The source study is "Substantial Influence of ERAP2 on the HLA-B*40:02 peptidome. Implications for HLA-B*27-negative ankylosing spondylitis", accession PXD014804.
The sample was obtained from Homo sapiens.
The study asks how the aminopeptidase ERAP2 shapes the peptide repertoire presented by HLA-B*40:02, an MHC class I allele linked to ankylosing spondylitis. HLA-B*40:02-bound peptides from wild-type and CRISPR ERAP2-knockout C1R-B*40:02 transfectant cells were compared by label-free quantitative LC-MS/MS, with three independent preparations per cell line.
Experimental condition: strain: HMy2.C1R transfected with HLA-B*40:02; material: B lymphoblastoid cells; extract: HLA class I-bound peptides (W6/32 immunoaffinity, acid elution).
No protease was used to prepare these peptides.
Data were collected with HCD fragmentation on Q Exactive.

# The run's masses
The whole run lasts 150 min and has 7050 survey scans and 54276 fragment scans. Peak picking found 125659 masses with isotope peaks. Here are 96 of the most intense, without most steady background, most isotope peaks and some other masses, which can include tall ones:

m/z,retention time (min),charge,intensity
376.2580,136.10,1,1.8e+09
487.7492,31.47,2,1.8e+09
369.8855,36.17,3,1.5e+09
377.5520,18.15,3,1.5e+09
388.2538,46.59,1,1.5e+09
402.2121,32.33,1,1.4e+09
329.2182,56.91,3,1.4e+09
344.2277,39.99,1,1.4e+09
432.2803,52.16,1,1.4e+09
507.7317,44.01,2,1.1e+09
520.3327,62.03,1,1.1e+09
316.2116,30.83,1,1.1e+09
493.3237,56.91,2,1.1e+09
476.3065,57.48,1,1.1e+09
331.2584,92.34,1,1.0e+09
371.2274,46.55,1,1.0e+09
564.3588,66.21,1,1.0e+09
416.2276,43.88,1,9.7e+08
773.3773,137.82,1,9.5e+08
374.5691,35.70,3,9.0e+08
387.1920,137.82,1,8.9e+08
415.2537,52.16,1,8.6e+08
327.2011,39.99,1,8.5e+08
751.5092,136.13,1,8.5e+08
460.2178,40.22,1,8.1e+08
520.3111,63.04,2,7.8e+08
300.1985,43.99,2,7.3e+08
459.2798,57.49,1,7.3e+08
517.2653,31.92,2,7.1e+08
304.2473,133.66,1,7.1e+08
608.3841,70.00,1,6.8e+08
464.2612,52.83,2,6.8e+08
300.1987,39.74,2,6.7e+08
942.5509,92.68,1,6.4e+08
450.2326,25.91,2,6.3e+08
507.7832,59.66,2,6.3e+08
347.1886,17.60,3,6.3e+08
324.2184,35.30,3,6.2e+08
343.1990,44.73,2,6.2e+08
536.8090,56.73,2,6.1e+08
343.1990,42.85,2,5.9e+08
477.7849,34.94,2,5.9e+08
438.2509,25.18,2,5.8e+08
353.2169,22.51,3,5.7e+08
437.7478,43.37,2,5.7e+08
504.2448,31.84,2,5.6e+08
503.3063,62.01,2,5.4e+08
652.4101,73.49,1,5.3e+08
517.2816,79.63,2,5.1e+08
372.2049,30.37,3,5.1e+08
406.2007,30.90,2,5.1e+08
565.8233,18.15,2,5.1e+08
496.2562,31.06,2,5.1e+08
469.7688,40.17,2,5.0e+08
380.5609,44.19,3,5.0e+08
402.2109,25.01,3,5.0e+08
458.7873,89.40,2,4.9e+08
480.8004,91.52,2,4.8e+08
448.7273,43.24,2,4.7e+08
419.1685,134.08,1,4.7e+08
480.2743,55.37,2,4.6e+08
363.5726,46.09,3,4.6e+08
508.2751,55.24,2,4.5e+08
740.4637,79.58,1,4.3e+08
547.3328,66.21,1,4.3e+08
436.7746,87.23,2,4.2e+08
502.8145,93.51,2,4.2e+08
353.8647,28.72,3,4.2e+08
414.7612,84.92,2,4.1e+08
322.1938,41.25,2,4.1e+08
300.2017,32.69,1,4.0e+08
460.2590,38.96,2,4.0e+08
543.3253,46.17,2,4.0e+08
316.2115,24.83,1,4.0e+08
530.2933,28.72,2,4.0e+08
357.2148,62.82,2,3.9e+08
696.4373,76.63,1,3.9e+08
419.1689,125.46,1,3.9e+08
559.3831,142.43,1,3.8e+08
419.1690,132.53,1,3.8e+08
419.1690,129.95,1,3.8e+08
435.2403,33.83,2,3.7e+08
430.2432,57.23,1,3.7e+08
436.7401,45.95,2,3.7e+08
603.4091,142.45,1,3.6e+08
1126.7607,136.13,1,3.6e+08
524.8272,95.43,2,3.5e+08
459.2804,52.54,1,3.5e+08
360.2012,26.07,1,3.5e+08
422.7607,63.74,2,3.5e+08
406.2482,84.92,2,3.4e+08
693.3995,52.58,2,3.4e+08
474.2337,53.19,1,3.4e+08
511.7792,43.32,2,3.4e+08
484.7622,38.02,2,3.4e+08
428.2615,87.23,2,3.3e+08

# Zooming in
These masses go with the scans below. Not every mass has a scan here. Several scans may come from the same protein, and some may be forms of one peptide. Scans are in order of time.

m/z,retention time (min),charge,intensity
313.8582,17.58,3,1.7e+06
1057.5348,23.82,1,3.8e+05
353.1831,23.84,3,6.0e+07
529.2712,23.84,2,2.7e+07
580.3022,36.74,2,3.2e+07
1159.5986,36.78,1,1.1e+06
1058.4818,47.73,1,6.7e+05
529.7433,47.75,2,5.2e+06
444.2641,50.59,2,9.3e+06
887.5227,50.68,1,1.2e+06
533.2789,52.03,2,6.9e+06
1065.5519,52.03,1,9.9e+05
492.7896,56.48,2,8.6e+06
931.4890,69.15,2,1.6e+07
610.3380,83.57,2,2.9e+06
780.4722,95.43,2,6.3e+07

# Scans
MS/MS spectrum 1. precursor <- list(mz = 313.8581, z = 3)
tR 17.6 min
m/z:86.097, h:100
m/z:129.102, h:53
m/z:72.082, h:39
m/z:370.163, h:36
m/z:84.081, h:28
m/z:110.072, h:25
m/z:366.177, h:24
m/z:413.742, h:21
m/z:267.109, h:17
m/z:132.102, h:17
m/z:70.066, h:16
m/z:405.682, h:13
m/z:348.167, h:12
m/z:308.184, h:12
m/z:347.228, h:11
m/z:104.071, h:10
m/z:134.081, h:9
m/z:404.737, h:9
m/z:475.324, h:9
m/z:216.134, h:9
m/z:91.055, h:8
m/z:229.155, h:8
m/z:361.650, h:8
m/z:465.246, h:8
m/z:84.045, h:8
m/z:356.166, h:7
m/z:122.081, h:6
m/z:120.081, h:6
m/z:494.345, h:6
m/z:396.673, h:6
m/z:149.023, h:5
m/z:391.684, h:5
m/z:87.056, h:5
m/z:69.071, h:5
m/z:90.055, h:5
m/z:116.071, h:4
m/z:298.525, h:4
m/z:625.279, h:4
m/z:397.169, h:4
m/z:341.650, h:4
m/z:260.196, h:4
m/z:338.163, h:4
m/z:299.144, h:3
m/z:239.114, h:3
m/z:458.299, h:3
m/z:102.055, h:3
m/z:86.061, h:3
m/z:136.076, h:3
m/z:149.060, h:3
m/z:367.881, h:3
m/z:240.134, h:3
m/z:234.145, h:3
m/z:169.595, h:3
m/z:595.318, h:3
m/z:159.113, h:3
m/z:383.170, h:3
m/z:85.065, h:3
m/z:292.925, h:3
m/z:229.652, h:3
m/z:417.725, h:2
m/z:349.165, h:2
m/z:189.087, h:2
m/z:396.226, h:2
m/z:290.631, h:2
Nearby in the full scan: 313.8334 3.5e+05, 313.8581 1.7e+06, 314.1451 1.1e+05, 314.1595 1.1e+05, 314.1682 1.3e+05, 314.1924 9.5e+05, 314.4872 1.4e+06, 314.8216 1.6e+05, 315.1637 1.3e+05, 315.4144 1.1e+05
Ranked matches:
  HEVVKSKL | confident, 99%
Marked peaks: imm(V) = 72.08, imm(E-H2O) = 84.05, imm(K-NH3) = 84.08, imm(L/I) = 86.10, imm(E) = 102.06, imm(H) = 110.07, y1 = 132.10, internal KS = 216.13, y4-NH3 2+ = 229.65, a2 = 239.11, y2 = 260.20, b2 = 267.11, prec-NH3 3+ = 308.18, y3 = 347.23, b3-H2O = 348.17, b3 = 366.18, b7-NH3 2+ = 396.23, b7 2+ = 404.74, y4-NH3 = 458.30, b4 = 465.25, y4 = 475.32

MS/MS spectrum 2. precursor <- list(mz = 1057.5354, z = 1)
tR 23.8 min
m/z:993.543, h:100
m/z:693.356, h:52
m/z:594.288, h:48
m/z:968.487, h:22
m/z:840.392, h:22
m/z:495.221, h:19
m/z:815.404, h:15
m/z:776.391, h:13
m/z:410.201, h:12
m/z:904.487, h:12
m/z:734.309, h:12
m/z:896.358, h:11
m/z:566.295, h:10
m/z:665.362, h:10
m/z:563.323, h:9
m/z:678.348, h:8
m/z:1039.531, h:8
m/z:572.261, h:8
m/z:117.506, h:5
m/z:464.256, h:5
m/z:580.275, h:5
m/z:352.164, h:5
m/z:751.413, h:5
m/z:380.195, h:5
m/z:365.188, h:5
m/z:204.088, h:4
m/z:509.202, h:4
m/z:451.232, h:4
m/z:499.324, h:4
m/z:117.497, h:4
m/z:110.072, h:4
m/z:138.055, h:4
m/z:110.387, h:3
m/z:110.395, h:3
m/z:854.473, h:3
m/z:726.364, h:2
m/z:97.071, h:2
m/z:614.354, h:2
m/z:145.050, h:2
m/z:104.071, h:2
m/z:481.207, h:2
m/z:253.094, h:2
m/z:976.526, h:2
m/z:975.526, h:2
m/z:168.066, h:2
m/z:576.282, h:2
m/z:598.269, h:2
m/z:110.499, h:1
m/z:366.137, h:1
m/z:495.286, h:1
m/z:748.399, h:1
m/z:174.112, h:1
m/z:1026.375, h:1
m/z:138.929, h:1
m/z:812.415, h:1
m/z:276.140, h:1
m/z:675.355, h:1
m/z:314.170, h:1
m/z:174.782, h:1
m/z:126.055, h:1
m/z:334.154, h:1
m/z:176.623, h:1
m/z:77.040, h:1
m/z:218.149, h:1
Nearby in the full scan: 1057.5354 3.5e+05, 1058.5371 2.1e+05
Ranked matches:
  IEHDVVM[Oxidation]KA | confident, 99%
Marked peaks: imm(H) = 110.07, y2 = 218.15, internal HD = 253.09, internal M[Oxidation]K = 276.14, internal DVV = 314.17, internal HDV = 352.16, y3 = 365.19, b3 = 380.20, internal HDVV = 451.23, y4 = 464.26, internal EHDV = 481.21, b4 = 495.22, y5-CH4SO = 499.32, y5 = 563.32, a5 = 566.30, b5-H2O = 576.28, b5 = 594.29, y6-CH4SO = 614.35, a6 = 665.36, y6 = 678.35, b6 = 693.36, y7-CH4SO = 751.41, b7-CH4SO = 776.39, y7 = 815.40, b7 = 840.39, b8-CH4SO = 904.49, b8 = 968.49, prec-CH4SO = 993.54, prec-H2O = 1039.53

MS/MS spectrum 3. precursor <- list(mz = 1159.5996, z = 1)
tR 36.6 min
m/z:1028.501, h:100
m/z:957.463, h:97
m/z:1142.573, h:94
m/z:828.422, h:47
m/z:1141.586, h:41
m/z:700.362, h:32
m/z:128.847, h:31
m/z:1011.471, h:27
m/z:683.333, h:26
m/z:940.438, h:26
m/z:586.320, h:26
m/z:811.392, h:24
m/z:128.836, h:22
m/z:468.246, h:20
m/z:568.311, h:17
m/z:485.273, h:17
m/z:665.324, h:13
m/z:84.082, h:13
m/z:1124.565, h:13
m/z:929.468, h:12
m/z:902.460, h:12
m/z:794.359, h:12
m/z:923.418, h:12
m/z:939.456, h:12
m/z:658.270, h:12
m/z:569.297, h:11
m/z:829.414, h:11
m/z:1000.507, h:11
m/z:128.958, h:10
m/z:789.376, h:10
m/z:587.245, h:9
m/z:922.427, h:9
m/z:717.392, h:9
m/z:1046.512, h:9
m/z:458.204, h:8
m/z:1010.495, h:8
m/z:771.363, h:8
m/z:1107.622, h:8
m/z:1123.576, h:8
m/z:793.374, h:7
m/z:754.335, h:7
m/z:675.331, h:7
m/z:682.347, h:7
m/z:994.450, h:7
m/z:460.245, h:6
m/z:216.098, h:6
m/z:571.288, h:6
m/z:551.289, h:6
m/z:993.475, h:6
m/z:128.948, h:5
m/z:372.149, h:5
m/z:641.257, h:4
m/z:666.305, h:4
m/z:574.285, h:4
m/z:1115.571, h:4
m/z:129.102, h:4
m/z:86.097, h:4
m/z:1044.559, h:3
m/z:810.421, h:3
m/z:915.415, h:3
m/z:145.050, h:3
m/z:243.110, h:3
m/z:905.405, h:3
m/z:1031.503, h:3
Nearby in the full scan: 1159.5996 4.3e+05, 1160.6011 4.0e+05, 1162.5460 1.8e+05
Ranked matches:
  KEINTNQEAL | confident, 99%
Marked peaks: imm(K-NH3) = 84.08, imm(L/I) = 86.10, internal NT = 216.10, internal NQ = 243.11, internal NQE = 372.15, internal NTNQ = 458.20, y4 = 460.25, b4 = 485.27, b5-H2O = 568.31, b5-NH3 = 569.30, y5 = 574.29, b5 = 586.32, y6 = 675.33, b6-H2O = 682.35, b6-NH3 = 683.33, b6 = 700.36, y7-H2O = 771.36, y7 = 789.38, b7-NH3 = 811.39, b7 = 828.42, y8 = 902.46, a8 = 929.47, b8-H2O = 939.46, b8-NH3 = 940.44, b8 = 957.46, a9 = 1000.51, b9-H2O = 1010.50, b9-NH3 = 1011.47, b9 = 1028.50, y9 = 1031.50, prec-H2O = 1141.59, prec-NH3 = 1142.57

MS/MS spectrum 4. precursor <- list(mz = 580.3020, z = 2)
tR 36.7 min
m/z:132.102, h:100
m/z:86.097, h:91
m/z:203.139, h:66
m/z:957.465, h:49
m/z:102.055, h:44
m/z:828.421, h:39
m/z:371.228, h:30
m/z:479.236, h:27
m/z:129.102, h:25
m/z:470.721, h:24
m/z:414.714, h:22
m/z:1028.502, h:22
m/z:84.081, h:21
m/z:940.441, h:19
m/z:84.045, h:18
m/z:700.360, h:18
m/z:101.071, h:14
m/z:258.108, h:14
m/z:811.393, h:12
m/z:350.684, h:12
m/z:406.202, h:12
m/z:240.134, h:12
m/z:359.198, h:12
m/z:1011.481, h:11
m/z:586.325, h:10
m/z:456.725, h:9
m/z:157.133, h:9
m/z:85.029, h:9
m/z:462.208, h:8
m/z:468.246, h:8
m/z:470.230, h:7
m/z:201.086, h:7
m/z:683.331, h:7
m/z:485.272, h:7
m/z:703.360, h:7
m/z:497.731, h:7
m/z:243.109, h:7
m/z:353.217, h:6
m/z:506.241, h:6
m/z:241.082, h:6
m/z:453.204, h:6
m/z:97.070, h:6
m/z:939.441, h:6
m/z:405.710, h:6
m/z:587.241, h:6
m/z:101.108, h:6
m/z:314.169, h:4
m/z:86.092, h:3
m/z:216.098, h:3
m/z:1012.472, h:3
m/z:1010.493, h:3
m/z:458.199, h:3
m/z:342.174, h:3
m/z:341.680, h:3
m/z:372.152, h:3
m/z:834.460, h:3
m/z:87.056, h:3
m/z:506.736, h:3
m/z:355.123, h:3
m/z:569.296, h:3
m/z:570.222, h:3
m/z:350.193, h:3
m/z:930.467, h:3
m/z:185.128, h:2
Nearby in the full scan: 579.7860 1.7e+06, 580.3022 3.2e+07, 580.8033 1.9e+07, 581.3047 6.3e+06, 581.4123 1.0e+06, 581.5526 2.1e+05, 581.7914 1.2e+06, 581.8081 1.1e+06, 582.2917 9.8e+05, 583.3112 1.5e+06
The same neutral mass as scan 3, in a different charge state and at about the same time. Recurring here: that scan's b4, b5, b6, b7, b8 and b9.
Ranked matches:
  KEINTNQEAL | confident, 99%
Marked peaks: imm(E-H2O) = 84.05, imm(K-NH3) = 84.08, imm(L/I) = 86.10, imm(N) = 87.06, imm(Q) = 101.07, a1 = 101.11, imm(E) = 102.06, y1 = 132.10, y2-H2O = 185.13, internal EA = 201.09, y2 = 203.14, internal NT = 216.10, b2-H2O = 240.13, internal NQ = 243.11, internal QE = 258.11, y3-H2O = 314.17, b6-H2O 2+ = 341.68, b6-NH3 2+ = 342.17, b6 2+ = 350.68, b3-H2O = 353.22, b3 = 371.23, internal NQE = 372.15, b7-H2O 2+ = 405.71, b7-NH3 2+ = 406.20, b7 2+ = 414.71, internal NTNQ = 458.20, b4-NH3 = 468.25, b8-H2O 2+ = 470.23, b8-NH3 2+ = 470.72, b8 2+ = 479.24, b4 = 485.27, b9-NH3 2+ = 506.24, b5-NH3 = 569.30, b5 = 586.33, b6-NH3 = 683.33, b6 = 700.36, b7-NH3 = 811.39, b7 = 828.42, b8-NH3 = 940.44, b8 = 957.47, b9-H2O = 1010.49, b9-NH3 = 1011.48, b9 = 1028.50

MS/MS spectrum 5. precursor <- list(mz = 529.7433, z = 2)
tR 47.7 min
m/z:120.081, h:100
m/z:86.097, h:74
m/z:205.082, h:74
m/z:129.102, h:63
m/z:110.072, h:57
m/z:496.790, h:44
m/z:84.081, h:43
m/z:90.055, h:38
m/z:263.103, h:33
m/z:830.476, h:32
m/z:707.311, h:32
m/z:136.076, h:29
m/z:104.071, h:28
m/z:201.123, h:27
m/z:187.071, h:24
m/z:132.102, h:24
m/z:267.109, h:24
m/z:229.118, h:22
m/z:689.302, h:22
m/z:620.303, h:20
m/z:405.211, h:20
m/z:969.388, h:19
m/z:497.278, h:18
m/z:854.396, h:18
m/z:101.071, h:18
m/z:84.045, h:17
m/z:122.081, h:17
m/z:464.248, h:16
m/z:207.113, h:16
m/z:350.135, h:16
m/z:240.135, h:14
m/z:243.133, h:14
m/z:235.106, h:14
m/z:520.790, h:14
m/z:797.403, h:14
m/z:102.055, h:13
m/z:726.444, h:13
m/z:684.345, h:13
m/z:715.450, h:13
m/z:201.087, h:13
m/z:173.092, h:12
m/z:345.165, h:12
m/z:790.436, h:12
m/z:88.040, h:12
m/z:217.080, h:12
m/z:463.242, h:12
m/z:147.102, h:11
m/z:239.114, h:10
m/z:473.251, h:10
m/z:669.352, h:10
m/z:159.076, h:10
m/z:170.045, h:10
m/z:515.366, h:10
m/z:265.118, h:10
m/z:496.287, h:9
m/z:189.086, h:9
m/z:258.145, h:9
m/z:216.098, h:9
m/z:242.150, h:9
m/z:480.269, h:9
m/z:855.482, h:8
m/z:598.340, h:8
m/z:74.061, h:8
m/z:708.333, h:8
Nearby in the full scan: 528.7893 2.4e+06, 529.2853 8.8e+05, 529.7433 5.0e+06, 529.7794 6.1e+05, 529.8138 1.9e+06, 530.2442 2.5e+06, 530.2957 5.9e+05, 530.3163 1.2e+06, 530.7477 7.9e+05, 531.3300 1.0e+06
Ranked matches:
  KEFSQSFDA | confident, 99%
Marked peaks: imm(E-H2O) = 84.05, imm(K-NH3) = 84.08, imm(D) = 88.04, y1 = 90.06, imm(Q) = 101.07, imm(E) = 102.06, imm(F) = 120.08, y2-H2O = 187.07, y2 = 205.08, b2-H2O = 240.14, b2 = 258.15, b6-H2O 2+ = 345.17, internal SFD = 350.14, b3 = 405.21, b5 = 620.30, b7 = 854.40

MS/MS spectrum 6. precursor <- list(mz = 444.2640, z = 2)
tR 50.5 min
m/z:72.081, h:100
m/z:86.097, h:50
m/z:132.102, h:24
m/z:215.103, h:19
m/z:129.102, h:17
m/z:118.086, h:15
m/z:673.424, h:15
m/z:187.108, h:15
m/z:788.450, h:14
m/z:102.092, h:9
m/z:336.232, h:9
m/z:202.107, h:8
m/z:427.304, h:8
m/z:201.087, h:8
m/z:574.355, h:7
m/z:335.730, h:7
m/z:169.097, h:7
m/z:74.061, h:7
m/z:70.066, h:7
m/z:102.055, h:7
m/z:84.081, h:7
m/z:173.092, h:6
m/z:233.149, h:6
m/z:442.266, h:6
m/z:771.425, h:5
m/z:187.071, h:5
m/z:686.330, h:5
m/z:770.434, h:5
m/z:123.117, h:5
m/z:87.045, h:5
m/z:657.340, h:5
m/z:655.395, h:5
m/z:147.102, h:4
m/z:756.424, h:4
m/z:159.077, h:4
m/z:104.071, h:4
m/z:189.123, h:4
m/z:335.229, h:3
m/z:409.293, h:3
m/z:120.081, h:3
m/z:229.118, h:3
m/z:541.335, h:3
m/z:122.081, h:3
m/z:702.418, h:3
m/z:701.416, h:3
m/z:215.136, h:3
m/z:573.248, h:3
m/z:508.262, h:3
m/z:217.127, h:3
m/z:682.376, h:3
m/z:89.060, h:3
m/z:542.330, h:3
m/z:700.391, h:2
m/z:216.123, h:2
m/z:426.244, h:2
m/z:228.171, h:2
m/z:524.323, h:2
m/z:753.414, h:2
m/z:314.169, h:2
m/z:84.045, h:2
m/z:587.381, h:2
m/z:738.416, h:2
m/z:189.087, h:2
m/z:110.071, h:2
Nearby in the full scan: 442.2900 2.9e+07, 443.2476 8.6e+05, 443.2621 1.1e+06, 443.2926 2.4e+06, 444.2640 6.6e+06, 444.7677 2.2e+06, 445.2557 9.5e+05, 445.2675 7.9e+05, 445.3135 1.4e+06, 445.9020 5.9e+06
Ranked matches:
  VDVVNKTL | fairly confident, 95%
Marked peaks: imm(V) = 72.08, imm(T) = 74.06, imm(K-NH3) = 84.08, imm(L/I) = 86.10, y1 = 132.10, a2 = 187.11, b2 = 215.10, y2-H2O = 215.14, y2 = 233.15, b3 = 314.17, y5 = 574.36, y6 = 673.42, b7-H2O = 738.42, b7 = 756.42, y7-H2O = 770.43, y7-NH3 = 771.43, y7 = 788.45

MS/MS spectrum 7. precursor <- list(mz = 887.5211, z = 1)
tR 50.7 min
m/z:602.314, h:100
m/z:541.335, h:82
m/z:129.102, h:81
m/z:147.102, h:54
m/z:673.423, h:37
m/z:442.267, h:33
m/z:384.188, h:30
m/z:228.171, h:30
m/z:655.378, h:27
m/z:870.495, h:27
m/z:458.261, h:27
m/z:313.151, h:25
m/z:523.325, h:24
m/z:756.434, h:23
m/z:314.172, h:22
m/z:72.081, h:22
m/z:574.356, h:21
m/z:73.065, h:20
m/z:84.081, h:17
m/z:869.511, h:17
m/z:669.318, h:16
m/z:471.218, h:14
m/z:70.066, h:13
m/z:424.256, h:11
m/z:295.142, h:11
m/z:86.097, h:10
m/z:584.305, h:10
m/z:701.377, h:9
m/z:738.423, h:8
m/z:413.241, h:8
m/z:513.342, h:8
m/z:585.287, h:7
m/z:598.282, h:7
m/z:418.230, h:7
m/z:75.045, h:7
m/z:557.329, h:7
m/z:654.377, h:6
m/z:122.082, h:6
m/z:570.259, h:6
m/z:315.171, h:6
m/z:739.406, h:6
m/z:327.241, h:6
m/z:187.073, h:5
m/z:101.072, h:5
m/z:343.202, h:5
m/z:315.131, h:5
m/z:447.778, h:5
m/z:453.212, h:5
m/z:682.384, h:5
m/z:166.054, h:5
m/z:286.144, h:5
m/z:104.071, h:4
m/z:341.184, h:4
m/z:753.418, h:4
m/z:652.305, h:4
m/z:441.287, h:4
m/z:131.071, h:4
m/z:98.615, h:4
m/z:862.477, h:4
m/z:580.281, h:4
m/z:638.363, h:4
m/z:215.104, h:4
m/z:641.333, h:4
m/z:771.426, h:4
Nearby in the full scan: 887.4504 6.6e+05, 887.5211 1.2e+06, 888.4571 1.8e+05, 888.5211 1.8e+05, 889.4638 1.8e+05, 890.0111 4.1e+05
Same neutral mass as scan 6, in a different charge state and at about the same time. Recurring here: scan 6's b2, b3, b7, y5 and y6.
Ranked matches:
  VDVVNKTL | confident, 98%
Marked peaks: imm(V) = 72.08, imm(K-NH3) = 84.08, imm(L/I) = 86.10, b2 = 215.10, b3 = 314.17, b4 = 413.24, internal VVNK = 441.29, y4-NH3 = 458.26, y5-NH3 = 557.33, y5 = 574.36, b6-NH3 = 638.36, b6 = 655.38, y6 = 673.42, b7-H2O = 738.42, b7-NH3 = 739.41, b7 = 756.43, y7-NH3 = 771.43, prec-H2O = 869.51, prec-NH3 = 870.50

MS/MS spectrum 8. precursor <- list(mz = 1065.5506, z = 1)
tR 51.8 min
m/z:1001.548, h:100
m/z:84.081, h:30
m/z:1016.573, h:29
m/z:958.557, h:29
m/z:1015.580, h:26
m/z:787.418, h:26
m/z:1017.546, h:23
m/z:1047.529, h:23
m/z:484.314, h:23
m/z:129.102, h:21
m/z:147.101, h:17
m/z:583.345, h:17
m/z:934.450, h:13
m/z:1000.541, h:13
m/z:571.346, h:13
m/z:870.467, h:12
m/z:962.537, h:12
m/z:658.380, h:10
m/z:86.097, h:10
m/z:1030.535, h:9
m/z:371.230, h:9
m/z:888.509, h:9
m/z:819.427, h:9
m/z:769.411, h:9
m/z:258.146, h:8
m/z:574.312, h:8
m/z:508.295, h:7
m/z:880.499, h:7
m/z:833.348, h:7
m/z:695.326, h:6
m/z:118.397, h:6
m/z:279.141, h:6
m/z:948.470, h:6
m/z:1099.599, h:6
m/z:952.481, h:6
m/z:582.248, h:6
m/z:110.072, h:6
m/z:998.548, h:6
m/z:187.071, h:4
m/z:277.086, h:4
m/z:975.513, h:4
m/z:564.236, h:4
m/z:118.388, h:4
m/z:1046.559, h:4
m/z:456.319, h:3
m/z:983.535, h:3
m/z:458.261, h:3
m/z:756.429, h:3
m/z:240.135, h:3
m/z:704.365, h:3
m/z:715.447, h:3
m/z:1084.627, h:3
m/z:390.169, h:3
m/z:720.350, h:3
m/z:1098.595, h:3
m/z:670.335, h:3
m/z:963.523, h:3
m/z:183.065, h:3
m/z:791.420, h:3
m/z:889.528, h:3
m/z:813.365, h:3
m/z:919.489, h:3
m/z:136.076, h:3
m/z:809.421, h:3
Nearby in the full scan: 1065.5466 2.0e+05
Ranked matches:
  KEIISSEM[Oxidation]L | confident, 99%
Marked peaks: imm(K-NH3) = 84.08, imm(L/I) = 86.10, b2 = 258.15, y2 = 279.14, b3 = 371.23, y3-H2O = 390.17, a4 = 456.32, b4 = 484.31, y5-H2O = 564.24, b5 = 571.35, y5 = 582.25, b6 = 658.38, y6 = 695.33, b7-H2O = 769.41, b7 = 787.42, b8 = 934.45, prec-CH4SO = 1001.55, prec-H2O = 1047.53

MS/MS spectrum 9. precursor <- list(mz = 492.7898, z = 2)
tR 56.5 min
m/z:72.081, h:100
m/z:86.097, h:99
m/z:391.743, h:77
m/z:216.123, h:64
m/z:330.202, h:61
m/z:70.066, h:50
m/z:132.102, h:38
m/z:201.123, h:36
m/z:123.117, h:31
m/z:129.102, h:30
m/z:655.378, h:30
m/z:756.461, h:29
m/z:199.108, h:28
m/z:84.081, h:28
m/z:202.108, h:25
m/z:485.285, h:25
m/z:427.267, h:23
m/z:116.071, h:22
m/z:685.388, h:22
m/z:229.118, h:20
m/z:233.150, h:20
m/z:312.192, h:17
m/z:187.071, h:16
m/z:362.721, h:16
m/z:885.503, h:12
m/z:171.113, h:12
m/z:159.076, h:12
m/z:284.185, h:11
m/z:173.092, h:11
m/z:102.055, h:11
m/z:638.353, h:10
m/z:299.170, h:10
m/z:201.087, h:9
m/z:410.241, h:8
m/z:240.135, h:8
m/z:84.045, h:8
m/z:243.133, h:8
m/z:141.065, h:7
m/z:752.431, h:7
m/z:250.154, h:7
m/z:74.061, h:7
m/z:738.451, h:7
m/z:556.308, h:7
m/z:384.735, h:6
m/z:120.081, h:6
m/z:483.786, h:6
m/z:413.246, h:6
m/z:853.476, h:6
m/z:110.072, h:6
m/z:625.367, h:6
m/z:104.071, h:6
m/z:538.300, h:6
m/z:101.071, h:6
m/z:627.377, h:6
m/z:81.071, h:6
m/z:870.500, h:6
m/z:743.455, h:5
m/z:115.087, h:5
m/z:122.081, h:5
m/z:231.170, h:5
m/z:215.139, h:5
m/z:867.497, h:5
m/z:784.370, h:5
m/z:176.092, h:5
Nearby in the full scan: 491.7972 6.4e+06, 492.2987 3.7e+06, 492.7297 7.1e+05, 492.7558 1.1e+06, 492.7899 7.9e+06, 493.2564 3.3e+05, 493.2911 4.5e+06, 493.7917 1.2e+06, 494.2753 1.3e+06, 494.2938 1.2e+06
Ranked matches:
  VEKQGLPTL | confident, 99%
Marked peaks: imm(P) = 70.07, imm(V) = 72.08, imm(T) = 74.06, imm(E-H2O) = 84.05, imm(K-NH3) = 84.08, imm(L/I) = 86.10, imm(Q) = 101.07, imm(E) = 102.06, y1 = 132.10, internal GL = 171.11, internal PT = 199.11, a2 = 201.12, y2-H2O = 215.14, b2 = 229.12, y2 = 233.15, internal QGL = 299.17, y3-H2O = 312.19, y3 = 330.20, internal KQGL = 427.27, prec-H2O 2+ = 483.79, b6-NH3 = 638.35, b6 = 655.38, y7-H2O = 738.45, b7 = 752.43, y7 = 756.46, b8 = 853.48, y8-H2O = 867.50, y8 = 885.50

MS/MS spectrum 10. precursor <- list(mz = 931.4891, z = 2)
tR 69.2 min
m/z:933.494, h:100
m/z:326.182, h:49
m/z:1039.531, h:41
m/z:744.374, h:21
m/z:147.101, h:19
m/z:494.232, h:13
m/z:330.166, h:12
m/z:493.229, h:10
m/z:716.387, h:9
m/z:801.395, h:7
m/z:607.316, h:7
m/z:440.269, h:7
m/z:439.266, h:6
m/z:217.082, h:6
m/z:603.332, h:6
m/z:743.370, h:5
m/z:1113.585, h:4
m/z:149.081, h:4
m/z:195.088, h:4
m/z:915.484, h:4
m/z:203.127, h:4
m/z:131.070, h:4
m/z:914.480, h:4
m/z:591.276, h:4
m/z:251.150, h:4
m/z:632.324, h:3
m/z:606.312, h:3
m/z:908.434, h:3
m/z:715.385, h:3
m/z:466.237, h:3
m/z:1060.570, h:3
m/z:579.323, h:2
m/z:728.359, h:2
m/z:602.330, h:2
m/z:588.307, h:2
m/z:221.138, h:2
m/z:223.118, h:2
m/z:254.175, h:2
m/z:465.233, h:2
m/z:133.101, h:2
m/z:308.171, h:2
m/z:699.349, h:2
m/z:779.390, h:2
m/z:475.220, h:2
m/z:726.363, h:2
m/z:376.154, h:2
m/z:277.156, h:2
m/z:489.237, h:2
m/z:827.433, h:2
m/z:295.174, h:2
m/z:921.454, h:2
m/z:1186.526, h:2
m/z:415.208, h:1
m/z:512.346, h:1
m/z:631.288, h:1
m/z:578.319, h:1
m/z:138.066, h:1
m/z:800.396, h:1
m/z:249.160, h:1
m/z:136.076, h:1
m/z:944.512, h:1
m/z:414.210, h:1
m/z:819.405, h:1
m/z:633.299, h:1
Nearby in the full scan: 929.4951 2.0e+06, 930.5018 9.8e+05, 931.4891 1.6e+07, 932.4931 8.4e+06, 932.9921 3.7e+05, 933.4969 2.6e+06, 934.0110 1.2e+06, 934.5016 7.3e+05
Ranked matches: unidentified
Seems to contain ions of: SEIYIHGL (1+, m/z 931.49): b2 = 217.08, y3 = 326.18, b3 = 330.17, y4 = 439.27, b4 = 493.23, y5 = 602.33, b5 = 606.31, b6 = 743.37, b7 = 800.40

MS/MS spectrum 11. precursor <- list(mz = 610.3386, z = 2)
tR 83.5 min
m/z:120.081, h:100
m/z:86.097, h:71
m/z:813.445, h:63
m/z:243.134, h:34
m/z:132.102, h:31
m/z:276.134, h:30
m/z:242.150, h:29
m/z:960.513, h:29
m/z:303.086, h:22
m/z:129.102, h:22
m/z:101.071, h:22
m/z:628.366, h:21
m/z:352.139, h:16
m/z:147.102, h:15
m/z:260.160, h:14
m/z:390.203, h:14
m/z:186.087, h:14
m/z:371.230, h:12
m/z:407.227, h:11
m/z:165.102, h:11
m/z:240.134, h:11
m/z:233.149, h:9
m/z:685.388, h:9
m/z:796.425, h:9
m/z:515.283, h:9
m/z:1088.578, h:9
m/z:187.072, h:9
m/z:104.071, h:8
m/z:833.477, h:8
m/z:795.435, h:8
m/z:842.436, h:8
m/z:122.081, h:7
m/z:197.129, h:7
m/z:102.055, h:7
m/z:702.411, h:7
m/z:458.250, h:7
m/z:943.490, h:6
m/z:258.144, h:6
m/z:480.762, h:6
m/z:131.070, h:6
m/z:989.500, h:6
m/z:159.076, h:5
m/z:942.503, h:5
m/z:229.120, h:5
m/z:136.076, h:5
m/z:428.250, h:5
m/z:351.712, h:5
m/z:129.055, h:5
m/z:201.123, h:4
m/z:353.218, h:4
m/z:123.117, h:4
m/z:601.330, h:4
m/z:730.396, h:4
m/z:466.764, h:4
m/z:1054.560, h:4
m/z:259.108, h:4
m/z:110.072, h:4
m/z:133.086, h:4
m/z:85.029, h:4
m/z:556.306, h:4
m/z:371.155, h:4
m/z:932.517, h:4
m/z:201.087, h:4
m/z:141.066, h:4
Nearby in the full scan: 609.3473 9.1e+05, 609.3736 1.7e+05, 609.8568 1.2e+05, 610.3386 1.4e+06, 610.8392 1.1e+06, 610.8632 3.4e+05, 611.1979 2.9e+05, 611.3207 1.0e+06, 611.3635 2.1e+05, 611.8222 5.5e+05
Ranked matches:
  KELGSLGQFQL | confident, 99%
Marked peaks: imm(L/I) = 86.10, imm(Q) = 101.07, imm(E) = 102.06, imm(F) = 120.08, y1 = 132.10, internal GQ = 186.09, internal SL = 201.12, b2-H2O = 240.13, y2-H2O = 242.15, y2-NH3 = 243.13, b2 = 258.14, y2 = 260.16, internal QF = 276.13, b3-H2O = 353.22, b3 = 371.23, y3-NH3 = 390.20, y3 = 407.23, b4 = 428.25, b9 2+ = 480.76, b5 = 515.28, prec-H2O 2+ = 601.33, b6 = 628.37, b7 = 685.39, b8-H2O = 795.44, b8-NH3 = 796.43, b8 = 813.45, a9 = 932.52, b9-H2O = 942.50, b9-NH3 = 943.49, b9 = 960.51, b10 = 1088.58

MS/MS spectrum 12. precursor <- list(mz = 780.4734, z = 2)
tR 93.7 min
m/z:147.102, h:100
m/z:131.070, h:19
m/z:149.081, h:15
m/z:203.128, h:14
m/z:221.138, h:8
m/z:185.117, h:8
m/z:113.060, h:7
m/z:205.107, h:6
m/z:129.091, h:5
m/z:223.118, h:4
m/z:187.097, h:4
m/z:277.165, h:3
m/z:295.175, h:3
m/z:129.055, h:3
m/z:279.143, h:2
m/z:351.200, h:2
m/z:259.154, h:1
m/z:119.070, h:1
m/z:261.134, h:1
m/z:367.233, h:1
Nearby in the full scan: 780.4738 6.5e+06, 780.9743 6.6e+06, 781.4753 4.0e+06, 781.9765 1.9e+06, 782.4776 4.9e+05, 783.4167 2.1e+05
Ranked matches: no peptide assigned

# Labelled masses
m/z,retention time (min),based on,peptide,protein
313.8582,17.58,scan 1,HEVVKSKL,CPED1
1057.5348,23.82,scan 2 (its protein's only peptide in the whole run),IEHDVVM[Oxidation]KA,C19orf53 (rests on one peptide)
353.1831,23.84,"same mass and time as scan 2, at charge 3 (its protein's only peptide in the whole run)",IEHDVVM[Oxidation]KA,C19orf53 (rests on one peptide)
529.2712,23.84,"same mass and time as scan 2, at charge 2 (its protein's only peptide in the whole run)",IEHDVVM[Oxidation]KA,C19orf53 (rests on one peptide)
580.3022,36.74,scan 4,KEINTNQEAL,ATP6V0A1
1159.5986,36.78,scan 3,KEINTNQEAL,ATP6V0A1
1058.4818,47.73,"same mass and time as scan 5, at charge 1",KEFSQSFDA,UCHL5
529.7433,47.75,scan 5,KEFSQSFDA,UCHL5
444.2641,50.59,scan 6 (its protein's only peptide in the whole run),VDVVNKTL,BCO2 (rests on one peptide)
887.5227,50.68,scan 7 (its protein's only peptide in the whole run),VDVVNKTL,BCO2 (rests on one peptide)
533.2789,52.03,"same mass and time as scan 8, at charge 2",KEIISSEM[Oxidation]L,AFTPH
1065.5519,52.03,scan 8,KEIISSEM[Oxidation]L,AFTPH
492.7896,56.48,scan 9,VEKQGLPTL,AFTPH
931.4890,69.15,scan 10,no label,-
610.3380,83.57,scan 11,KELGSLGQFQL,CPED1
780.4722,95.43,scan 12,no label,-

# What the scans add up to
- Scans 1 and 11: 2 peptides of Cadherin-like and PC-esterase domain-containing protein 1 (CPED1, A4D0V7). These scans cover residues 459-469 and 955-962 of its 1026 residues.
- Scans 8 and 9: 2 peptides of Aftiphilin (AFTPH, Q6ULP2). These scans cover residues 113-121 and 312-320 of its 936 residues.